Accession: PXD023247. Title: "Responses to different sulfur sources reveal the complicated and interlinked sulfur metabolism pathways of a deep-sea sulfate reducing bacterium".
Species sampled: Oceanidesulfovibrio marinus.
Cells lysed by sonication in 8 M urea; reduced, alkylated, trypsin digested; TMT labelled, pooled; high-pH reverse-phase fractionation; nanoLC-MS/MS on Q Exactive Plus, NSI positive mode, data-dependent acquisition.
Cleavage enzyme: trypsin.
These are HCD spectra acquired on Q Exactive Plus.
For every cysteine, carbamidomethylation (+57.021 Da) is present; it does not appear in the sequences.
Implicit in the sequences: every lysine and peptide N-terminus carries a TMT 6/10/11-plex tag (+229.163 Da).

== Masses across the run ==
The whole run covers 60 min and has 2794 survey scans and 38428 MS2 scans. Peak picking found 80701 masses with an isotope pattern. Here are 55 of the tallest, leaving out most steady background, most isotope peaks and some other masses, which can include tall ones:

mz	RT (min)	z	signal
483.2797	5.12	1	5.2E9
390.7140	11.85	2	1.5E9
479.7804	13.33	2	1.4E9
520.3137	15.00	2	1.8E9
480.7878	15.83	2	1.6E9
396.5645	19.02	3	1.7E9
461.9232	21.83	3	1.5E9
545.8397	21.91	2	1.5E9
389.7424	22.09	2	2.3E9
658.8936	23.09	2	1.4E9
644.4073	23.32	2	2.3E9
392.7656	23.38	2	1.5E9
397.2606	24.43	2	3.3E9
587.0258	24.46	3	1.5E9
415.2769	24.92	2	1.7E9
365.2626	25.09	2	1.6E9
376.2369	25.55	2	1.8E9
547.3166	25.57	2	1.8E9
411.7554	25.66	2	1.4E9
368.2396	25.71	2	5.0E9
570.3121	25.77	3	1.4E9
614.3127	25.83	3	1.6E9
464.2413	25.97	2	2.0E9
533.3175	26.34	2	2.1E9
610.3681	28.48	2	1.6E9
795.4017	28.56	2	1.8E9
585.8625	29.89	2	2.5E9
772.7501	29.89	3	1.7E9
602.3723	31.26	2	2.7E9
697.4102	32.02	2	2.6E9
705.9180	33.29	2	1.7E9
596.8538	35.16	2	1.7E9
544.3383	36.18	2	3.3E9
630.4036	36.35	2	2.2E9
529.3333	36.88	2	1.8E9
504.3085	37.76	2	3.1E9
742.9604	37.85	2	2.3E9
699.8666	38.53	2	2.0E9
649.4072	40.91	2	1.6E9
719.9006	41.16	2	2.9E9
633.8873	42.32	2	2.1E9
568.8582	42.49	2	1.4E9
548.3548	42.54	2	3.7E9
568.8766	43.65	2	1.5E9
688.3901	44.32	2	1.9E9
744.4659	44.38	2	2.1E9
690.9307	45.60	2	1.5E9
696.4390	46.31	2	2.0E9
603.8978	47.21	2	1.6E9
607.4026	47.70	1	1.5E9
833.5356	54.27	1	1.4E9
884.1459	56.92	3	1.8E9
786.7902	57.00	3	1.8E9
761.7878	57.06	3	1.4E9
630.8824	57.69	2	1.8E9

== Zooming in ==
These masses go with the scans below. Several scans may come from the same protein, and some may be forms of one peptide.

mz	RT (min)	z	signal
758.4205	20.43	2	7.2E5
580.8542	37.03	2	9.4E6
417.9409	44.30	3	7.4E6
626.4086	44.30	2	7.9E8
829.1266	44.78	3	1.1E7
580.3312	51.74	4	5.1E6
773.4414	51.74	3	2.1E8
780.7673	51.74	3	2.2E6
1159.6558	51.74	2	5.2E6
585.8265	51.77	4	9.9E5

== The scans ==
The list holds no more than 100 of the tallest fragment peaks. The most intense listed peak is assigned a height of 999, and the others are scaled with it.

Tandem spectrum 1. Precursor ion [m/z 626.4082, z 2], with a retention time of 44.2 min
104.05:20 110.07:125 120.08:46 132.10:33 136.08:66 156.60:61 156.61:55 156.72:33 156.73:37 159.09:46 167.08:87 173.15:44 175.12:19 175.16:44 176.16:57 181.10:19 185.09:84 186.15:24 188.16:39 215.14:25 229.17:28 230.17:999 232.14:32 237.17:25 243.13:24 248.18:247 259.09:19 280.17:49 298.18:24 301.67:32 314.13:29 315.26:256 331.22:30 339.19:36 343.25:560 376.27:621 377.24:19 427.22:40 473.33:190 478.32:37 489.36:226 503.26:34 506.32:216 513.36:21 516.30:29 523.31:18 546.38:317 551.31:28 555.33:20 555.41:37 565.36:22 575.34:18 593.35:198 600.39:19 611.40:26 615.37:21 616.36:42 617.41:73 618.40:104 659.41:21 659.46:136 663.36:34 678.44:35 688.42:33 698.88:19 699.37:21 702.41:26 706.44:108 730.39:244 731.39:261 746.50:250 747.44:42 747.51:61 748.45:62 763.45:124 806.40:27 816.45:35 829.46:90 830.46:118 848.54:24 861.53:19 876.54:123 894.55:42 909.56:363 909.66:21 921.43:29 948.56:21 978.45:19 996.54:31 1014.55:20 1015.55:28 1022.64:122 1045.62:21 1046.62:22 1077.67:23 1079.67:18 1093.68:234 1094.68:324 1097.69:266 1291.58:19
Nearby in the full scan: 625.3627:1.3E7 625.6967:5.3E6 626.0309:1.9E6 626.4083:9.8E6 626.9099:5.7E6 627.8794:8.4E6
Peptide call: LYSLGLK
Probability correct: 99%
Source protein: Fe-S-containing hydro-lyase (DQK91_19505, A0A6P1ZCN0)
Peak assignments:
136.08,imm Y
230.17,whole tag
315.26,a1
343.25,b1
376.27,y1
478.32,a2
489.36,y2
506.32,b2
546.38,y3
565.36,a3
575.34,b3-H2O
593.35,b3
617.41,precursor-H2O²⁺
659.46,y4
678.44,a4
688.42,b4-H2O
706.44,b4
746.50,y5
763.45,b5
848.54,a6
876.54,b6
909.56,y6
Likely co-fragmented peptide: TQGVDVPSLEELK, charge 3, m/z 625.03; its peaks: b3 516.30, b4 615.37, y3 618.40, b5 730.39, y4 747.44, b6 829.46

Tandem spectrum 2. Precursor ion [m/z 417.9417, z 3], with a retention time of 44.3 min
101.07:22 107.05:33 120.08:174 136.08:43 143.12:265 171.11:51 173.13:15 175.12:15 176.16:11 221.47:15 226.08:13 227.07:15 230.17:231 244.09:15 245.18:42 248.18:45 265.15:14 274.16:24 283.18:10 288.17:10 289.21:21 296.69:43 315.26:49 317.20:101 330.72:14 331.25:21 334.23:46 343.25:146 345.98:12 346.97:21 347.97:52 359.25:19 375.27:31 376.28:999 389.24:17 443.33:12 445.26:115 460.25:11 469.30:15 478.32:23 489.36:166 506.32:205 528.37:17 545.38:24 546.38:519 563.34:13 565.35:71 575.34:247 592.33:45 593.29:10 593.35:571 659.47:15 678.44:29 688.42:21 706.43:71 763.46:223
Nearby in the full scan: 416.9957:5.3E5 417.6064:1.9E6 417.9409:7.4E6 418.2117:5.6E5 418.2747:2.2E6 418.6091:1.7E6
Same neutral mass as scan 1, at another charge and at about the same time. Shared peaks include that scan's b2, b3, b4, b5, y1, y2, y3 and y4.
Peptide call: LYSLGLK
Probability correct: 98%
Source protein: Fe-S-containing hydro-lyase (DQK91_19505, A0A6P1ZCN0)
Peak assignments:
136.08,imm Y
143.12,LG-CO internal
171.11,LG internal
230.17,whole tag
245.18,y2²⁺
315.26,a1
343.25,b1
359.25,y1-NH3
376.28,y1
478.32,a2
489.36,y2
506.32,b2
528.37,y3-H2O
546.38,y3
565.35,a3
575.34,b3-H2O
593.35,b3
659.47,y4
678.44,a4
688.42,b4-H2O
706.43,b4
763.46,b5

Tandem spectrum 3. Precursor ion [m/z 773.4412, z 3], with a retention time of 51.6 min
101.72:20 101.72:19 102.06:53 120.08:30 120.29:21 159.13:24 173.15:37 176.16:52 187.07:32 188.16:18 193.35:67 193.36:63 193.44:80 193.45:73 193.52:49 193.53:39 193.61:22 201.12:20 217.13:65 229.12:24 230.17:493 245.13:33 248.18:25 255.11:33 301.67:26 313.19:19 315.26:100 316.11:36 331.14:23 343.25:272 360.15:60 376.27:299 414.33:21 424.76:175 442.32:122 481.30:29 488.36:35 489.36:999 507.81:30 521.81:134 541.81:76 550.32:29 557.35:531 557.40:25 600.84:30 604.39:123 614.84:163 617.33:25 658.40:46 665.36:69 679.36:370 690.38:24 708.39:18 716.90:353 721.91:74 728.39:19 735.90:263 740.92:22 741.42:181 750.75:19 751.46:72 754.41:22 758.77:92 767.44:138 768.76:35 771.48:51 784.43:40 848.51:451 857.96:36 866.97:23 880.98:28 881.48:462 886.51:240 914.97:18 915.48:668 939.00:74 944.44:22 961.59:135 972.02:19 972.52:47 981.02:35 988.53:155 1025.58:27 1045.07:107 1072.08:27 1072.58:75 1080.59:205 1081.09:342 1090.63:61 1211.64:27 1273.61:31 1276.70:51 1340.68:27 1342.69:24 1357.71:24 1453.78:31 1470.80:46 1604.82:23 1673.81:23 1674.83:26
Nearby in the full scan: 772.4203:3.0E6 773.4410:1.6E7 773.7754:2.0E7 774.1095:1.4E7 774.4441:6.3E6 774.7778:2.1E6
Peptide call: LVDTLDRGEELPFDLK
Probability correct: 99%
Source protein: Fe-S-containing hydro-lyase (DQK91_19505, A0A6P1ZCN0)
Peak assignments:
102.06,imm E
120.08,imm F
187.07,GE internal
201.12,LD-CO internal
217.13,PF-CO internal
229.12,LD internal
230.17,whole tag
245.13,PF internal
315.26,a1
316.11,GEE internal
343.25,b1
360.15,PFD internal
376.27,y1
414.33,a2
424.76,y5²⁺
442.32,b2
481.30,y6²⁺
489.36,y2
521.81,b7²⁺
541.81,b8-NH3²⁺
550.32,b8²⁺
557.35,b3
604.39,y3
614.84,b9²⁺
658.40,b4
679.36,b10²⁺
708.39,y10-NH3²⁺
716.90,y10²⁺
735.90,b11²⁺
751.46,y4
767.44,precursor-H2O³⁺
771.48,b5
784.43,b12²⁺
848.51,y5
857.96,b13²⁺
881.48,y13²⁺
886.51,b6
915.48,b14²⁺
939.00,y14²⁺
961.59,y6
972.02,b15²⁺
988.53,y15²⁺
1025.58,b7-NH3
1090.63,y7
1211.64,b9-NH3
1276.70,y9
1340.68,b10-NH3
1357.71,b10
1453.78,b11-NH3
1470.80,b11

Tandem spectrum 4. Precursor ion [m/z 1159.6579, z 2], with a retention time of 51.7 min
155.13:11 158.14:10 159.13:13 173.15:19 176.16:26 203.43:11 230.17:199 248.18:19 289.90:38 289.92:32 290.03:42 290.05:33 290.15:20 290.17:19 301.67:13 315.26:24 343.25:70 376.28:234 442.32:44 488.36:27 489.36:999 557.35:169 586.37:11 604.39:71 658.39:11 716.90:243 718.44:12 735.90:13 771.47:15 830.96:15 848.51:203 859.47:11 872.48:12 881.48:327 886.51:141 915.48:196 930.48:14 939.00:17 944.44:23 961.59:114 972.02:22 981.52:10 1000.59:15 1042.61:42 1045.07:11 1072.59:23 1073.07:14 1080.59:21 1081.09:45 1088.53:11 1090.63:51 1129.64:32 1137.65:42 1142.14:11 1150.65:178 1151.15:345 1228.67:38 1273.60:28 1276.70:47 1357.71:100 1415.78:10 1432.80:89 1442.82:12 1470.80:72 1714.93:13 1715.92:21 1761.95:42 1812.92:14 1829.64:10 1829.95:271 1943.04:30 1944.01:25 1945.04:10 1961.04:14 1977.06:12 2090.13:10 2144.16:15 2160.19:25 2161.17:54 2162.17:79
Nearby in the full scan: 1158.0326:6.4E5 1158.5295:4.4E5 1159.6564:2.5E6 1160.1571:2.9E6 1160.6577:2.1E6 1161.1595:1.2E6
Same neutral mass as scan 3, at another charge and at about the same time. Shared peaks include that scan's y3, y5, y6, y7, y9, y10²⁺, y13²⁺ and y14²⁺.
Peptide call: LVDTLDRGEELPFDLK
Probability correct: 99%
Source protein: Fe-S-containing hydro-lyase (DQK91_19505, A0A6P1ZCN0)
Peak assignments:
230.17,whole tag
315.26,a1
343.25,b1
376.28,y1
442.32,b2
489.36,y2
557.35,b3
586.37,y3-H2O
604.39,y3
658.39,b4
716.90,y10²⁺
735.90,b11²⁺
830.96,y12²⁺
848.51,y5
872.48,y13-H2O²⁺
881.48,y13²⁺
886.51,b6
915.48,b14²⁺
930.48,y14-NH3²⁺
939.00,y14²⁺
961.59,y6
972.02,b15²⁺
1042.61,b7
1090.63,y7
1150.65,precursor-H2O²⁺
1151.15,precursor-NH3²⁺
1228.67,b9
1276.70,y9
1357.71,b10
1415.78,y10-NH3
1432.80,y10
1470.80,b11
1714.93,b13
1715.92,b13 13C
1761.95,y13
1812.92,b14-NH3
1829.95,b14
1943.04,b15

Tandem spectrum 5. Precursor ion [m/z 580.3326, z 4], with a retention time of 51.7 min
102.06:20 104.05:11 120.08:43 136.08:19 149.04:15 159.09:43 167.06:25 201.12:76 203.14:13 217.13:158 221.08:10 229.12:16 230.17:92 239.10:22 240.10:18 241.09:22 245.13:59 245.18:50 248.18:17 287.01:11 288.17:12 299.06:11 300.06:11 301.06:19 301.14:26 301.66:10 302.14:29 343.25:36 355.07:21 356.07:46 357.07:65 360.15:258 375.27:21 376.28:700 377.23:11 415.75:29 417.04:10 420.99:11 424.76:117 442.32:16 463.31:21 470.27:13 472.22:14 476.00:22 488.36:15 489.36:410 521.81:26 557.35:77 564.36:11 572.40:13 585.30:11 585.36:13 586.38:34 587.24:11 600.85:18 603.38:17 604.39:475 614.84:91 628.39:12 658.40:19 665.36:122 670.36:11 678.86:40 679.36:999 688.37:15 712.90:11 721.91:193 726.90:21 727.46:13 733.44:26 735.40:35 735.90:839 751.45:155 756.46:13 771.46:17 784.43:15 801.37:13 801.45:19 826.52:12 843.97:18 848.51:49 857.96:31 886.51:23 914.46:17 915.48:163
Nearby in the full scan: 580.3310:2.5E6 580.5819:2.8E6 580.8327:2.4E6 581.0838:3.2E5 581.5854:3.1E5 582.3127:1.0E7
The same neutral mass as scan 4, at another charge and at about the same time. The peaks in common include that scan's b4, b6, b11²⁺, b14²⁺, y1, y2, y3 and y5.
Peptide call: LVDTLDRGEELPFDLK
Probability correct: 99%
Source protein: Fe-S-containing hydro-lyase (DQK91_19505, A0A6P1ZCN0)
Peak assignments:
102.06,imm E
120.08,imm F
201.12,LD-CO internal
217.13,PF-CO internal
229.12,LD internal
230.17,whole tag
245.13,PF internal
245.18,y2²⁺
343.25,b1
360.15,PFD internal
376.28,y1
415.75,y5-H2O²⁺
424.76,y5²⁺
442.32,b2
472.22,RGEE internal
489.36,y2
521.81,b7²⁺
557.35,b3
586.38,y3-H2O
604.39,y3
614.84,b9²⁺
658.40,b4
670.36,b10-H2O²⁺
679.36,b10²⁺
726.90,b11-H2O²⁺
733.44,y4-H2O
735.90,b11²⁺
751.45,y4
784.43,b12²⁺
848.51,y5
857.96,b13²⁺
886.51,b6
915.48,b14²⁺

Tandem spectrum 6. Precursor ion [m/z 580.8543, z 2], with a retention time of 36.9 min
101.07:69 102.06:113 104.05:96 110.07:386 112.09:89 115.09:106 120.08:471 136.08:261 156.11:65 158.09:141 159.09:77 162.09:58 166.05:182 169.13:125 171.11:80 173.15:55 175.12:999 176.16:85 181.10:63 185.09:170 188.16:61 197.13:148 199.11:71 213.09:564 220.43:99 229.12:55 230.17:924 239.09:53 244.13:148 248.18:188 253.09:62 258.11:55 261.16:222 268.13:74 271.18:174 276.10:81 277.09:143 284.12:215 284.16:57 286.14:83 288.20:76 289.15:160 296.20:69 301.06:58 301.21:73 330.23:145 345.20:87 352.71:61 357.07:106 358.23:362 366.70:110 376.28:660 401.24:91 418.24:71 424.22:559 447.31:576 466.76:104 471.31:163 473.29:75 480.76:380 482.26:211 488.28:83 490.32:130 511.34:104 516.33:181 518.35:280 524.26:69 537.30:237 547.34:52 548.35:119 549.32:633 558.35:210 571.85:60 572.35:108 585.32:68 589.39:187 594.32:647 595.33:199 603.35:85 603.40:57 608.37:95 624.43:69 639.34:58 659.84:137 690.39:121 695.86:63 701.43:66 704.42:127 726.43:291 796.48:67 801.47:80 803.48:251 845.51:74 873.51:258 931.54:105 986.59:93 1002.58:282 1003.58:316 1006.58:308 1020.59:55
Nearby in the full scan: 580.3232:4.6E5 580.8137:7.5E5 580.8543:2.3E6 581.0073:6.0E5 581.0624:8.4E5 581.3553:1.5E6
Peptide call: QLSPAFLR
Probability correct: 99%
Source protein: FAD-binding protein (E8L03_07500, A0ABX6NEQ8)
Peak assignments:
101.07,imm Q
112.09,imm R-NH3
120.08,imm F
158.09,y1-NH3
175.12,y1
230.17,whole tag
271.18,y2-NH3
288.20,y2
330.23,a1
358.23,b1
418.24,y3-NH3
471.31,b2
558.35,b3
571.85,precursor-H2O²⁺
690.39,y6
726.43,b5
803.48,y7
845.51,a6
873.51,b6
986.59,b7
Likely co-fragmented peptide: DHIHDLLNMAEPDAAAK, charge 4, m/z 580.56; its peaks: y1 376.28, y2 447.31, b2 482.26, y3 518.35, y4 589.39, y5 704.42, y6 801.47

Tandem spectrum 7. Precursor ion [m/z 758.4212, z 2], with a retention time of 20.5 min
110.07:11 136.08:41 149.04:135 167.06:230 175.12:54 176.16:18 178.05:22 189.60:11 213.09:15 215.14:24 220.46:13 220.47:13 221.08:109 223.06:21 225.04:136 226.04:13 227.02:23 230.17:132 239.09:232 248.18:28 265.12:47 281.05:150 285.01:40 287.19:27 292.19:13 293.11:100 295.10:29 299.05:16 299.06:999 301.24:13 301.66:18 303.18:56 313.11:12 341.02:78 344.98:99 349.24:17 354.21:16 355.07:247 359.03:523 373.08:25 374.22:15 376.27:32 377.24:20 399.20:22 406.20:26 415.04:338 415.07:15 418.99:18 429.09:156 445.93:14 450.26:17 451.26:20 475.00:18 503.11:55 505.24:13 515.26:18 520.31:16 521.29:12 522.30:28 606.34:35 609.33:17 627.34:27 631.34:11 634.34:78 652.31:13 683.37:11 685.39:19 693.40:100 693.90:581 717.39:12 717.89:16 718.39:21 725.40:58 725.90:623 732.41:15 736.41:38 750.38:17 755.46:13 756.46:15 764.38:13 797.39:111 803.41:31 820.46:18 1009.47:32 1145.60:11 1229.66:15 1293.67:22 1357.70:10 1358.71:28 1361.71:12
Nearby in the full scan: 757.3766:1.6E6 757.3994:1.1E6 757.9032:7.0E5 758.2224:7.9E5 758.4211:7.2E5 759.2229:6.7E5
Peptide call: GSGTSLTGGPTPVR
Probability correct: 90%
Source protein: FAD-binding protein (E8L03_07500, A0ABX6NEQ8)
Peak assignments:
175.12,y1
230.17,whole tag
287.19,b1
354.21,y3-NH3
374.22,b2
609.33,y6-NH3
683.37,y7
732.41,b6
1145.60,b11
1229.66,y13

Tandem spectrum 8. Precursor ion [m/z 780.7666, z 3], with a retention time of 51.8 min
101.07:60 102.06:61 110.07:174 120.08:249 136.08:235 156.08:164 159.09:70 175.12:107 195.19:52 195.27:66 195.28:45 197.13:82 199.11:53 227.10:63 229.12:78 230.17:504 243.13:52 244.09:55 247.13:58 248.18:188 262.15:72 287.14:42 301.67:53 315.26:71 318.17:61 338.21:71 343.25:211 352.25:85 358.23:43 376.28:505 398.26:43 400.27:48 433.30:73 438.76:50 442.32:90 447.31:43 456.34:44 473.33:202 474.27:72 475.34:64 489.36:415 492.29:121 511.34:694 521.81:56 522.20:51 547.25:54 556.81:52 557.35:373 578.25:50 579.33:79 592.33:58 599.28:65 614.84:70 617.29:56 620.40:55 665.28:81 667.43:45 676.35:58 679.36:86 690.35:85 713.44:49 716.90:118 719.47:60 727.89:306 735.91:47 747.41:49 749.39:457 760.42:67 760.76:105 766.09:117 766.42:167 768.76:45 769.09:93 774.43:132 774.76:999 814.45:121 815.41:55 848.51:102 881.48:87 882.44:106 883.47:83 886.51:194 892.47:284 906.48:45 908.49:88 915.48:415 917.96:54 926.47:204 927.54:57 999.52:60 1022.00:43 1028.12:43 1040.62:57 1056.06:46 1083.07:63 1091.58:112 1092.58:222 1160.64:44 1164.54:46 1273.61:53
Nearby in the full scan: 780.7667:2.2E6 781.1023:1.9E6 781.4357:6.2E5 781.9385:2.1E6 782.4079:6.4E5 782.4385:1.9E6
Compared with scan 3, this peptide measures about 21.98 Da heavier. Recurring here: scan 3's b3, b6, b7²⁺, b9²⁺, b10²⁺, b11²⁺, y1 and y2. Moved by the same mass, divided by the ion's charge: scan 3's b14²⁺ to 926.47, y6²⁺ to 492.29, y10²⁺ to 727.89, y13²⁺ to 892.47, y15²⁺ to 999.52.
Peptide call: LVDTLDRGEELPFDLK with a sodium ion in place of a proton (+21.982 Da); the site is not settled
Probability correct: 90%
Source protein: Fe-S-containing hydro-lyase (DQK91_19505, A0A6P1ZCN0)
Peak assignments:
102.06,imm E
120.08,imm F
230.17,whole tag
315.26,a1
343.25,b1
376.28,y1
442.32,b2
489.36,y2
492.29,y6²⁺
521.81,b7²⁺
556.81,y7²⁺
557.35,b3
614.84,b9²⁺
679.36,b10²⁺
727.89,y10²⁺
735.91,b11²⁺
774.76,precursor-H2O³⁺
883.47,y13-H2O²⁺
886.51,b6
892.47,y13²⁺
917.96,b14-NH3²⁺
926.47,b14²⁺
999.52,y15²⁺

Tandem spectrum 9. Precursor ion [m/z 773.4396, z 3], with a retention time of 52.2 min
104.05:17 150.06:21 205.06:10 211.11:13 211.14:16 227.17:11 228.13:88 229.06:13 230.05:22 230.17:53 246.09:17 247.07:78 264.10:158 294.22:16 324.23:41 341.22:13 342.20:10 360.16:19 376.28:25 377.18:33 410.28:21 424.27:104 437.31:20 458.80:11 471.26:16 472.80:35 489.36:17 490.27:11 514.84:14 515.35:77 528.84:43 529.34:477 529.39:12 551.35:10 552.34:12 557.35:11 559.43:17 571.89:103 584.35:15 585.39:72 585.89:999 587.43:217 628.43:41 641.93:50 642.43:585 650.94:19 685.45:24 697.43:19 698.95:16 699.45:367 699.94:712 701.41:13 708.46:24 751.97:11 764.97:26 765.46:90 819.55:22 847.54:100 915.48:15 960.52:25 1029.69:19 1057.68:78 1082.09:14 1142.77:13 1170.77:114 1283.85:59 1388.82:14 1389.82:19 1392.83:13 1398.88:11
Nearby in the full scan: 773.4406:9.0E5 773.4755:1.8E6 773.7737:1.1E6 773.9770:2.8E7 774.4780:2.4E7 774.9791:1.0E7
The same neutral mass as scan 4, at another charge and at about the same time. Shared peaks include that scan's b3, b14²⁺, y1 and y2.
Peptide call: LVDTLDRGEELPFDLK
Probability correct: 60%
Other candidates: anything else (confidence 40%)
Source protein: Fe-S-containing hydro-lyase (DQK91_19505, A0A6P1ZCN0), if the peptide is right
Peak assignments:
230.17,whole tag
376.28,y1
489.36,y2
557.35,b3
915.48,b14²⁺

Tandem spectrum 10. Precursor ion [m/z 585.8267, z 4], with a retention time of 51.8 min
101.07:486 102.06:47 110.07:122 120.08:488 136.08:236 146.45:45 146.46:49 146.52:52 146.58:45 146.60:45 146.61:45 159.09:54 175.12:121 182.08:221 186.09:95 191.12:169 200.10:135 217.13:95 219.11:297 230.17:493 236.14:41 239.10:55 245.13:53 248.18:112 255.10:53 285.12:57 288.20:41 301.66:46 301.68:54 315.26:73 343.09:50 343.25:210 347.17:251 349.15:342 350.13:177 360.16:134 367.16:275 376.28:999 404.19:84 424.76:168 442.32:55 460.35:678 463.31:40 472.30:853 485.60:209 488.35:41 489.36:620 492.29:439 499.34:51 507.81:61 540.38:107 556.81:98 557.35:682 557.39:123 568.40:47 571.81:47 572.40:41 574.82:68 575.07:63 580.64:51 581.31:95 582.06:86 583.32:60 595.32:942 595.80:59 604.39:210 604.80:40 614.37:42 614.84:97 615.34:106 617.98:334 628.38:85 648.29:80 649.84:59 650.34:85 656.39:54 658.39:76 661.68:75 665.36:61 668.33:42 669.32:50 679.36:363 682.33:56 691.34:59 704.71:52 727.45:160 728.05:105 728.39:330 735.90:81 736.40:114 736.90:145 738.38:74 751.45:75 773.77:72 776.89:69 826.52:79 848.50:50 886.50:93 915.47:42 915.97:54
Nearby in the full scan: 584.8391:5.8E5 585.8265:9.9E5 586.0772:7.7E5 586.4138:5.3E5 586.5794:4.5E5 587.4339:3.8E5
Same neutral mass and time as scan 8, whose b3, b6, b9²⁺, b10²⁺, b11²⁺, y2, y6²⁺ and y7²⁺ recur. So it is probably the same peptide, though this scan can't settle it alone.
Peptide call: unidentified

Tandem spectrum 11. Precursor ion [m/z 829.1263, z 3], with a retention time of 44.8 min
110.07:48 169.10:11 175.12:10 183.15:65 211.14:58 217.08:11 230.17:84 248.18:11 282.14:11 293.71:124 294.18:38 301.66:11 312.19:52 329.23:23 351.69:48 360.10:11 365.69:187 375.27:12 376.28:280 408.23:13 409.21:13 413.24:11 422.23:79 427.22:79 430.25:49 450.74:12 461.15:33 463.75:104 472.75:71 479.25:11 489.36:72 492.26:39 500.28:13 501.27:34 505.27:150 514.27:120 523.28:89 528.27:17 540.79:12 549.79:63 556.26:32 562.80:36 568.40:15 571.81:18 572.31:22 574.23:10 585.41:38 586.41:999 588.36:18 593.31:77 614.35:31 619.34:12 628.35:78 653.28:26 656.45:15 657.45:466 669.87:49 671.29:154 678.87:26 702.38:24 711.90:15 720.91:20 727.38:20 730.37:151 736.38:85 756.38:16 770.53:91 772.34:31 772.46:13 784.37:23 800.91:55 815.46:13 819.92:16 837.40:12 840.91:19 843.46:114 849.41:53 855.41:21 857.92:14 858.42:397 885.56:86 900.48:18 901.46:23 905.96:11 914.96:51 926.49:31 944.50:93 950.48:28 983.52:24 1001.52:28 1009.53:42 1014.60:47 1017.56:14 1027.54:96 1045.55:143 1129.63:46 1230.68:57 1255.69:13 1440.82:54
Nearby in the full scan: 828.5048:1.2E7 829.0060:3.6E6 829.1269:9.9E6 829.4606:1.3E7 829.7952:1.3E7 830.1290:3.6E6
Peptide call: AEYHLTTPLTDEDIAPLK
Probability correct: 99%
Source protein: Fe-S-containing hydro-lyase (DQK91_19505, A0A6P1ZCN0)
Peak assignments:
110.07,imm H
169.10,AP internal
183.15,PL-CO internal
211.14,PL internal
217.08,TD internal
230.17,whole tag
293.71,y3²⁺
294.18,TPL-H2O internal
312.19,TPL internal
329.23,y4²⁺
360.10,DED internal
365.69,b4²⁺
376.28,y1
413.24,LTTP internal
422.23,b5²⁺
427.22,PLTD internal
430.25,b2
461.15,TDED internal
463.75,b6-H2O²⁺
472.75,b6²⁺
489.36,y2
514.27,b7-H2O²⁺
523.28,b7²⁺
556.26,PLTDE internal
562.80,b8-H2O²⁺
568.40,y3-H2O
571.81,b8²⁺
572.31,b8²⁺ 13C
586.41,y3
593.31,b3
619.34,b9-H2O²⁺
628.35,b9²⁺
657.45,y4
669.87,b10-H2O²⁺
671.29,PLTDED internal
678.87,b10²⁺
702.38,a4
711.90,y11-H2O²⁺
720.91,y11²⁺
727.38,b11-H2O²⁺
730.37,b4
736.38,b11²⁺
770.53,y5
800.91,b12²⁺
815.46,a5
843.46,b5
849.41,b13-H2O²⁺
858.42,b13²⁺
885.56,y6
905.96,b14-H2O²⁺
914.96,b14²⁺
926.49,b6-H2O
944.50,b6
950.48,b15²⁺
1014.60,y7
1017.56,a7
1027.54,b7-H2O
1045.55,b7
1129.63,y8
1230.68,y9
1255.69,b9
1440.82,y11

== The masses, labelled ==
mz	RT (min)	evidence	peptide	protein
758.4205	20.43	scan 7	GSGTSLTGGPTPVR	FAD-binding protein (A0ABX6NEQ8)
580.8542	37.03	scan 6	QLSPAFLR	FAD-binding protein (A0ABX6NEQ8)
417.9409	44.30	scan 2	LYSLGLK	Fe-S-containing hydro-lyase (A0A6P1ZCN0)
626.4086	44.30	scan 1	LYSLGLK	Fe-S-containing hydro-lyase (A0A6P1ZCN0)
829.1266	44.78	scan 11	AEYHLTTPLTDEDIAPLK	Fe-S-containing hydro-lyase (A0A6P1ZCN0)
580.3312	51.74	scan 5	LVDTLDRGEELPFDLK	Fe-S-containing hydro-lyase (A0A6P1ZCN0)
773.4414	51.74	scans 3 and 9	LVDTLDRGEELPFDLK	Fe-S-containing hydro-lyase (A0A6P1ZCN0)
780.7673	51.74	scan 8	LVDTLDRGEELPFDLK plus a sodium ion in place of a proton (+21.982 Da), site not determined	Fe-S-containing hydro-lyase (A0A6P1ZCN0)
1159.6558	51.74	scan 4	LVDTLDRGEELPFDLK	Fe-S-containing hydro-lyase (A0A6P1ZCN0)
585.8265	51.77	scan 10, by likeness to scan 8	LVDTLDRGEELPFDLK plus a sodium ion in place of a proton (+21.982 Da), site not determined	Fe-S-containing hydro-lyase (A0A6P1ZCN0)

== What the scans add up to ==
- Scans 1, 2, 3, 4, 5, 8 and 11: 3 peptides of Fe-S-containing hydro-lyase (DQK91_19505, A0A6P1ZCN0). These scans cover residues 2-19, 41-56 and 92-98 of its 179 residues. Scan 9 may belong here too.
- Scans 6 and 7: 2 peptides of FAD-binding protein (E8L03_07500, A0ABX6NEQ8). These scans cover residues 69-82 and 428-435 of its 463 residues.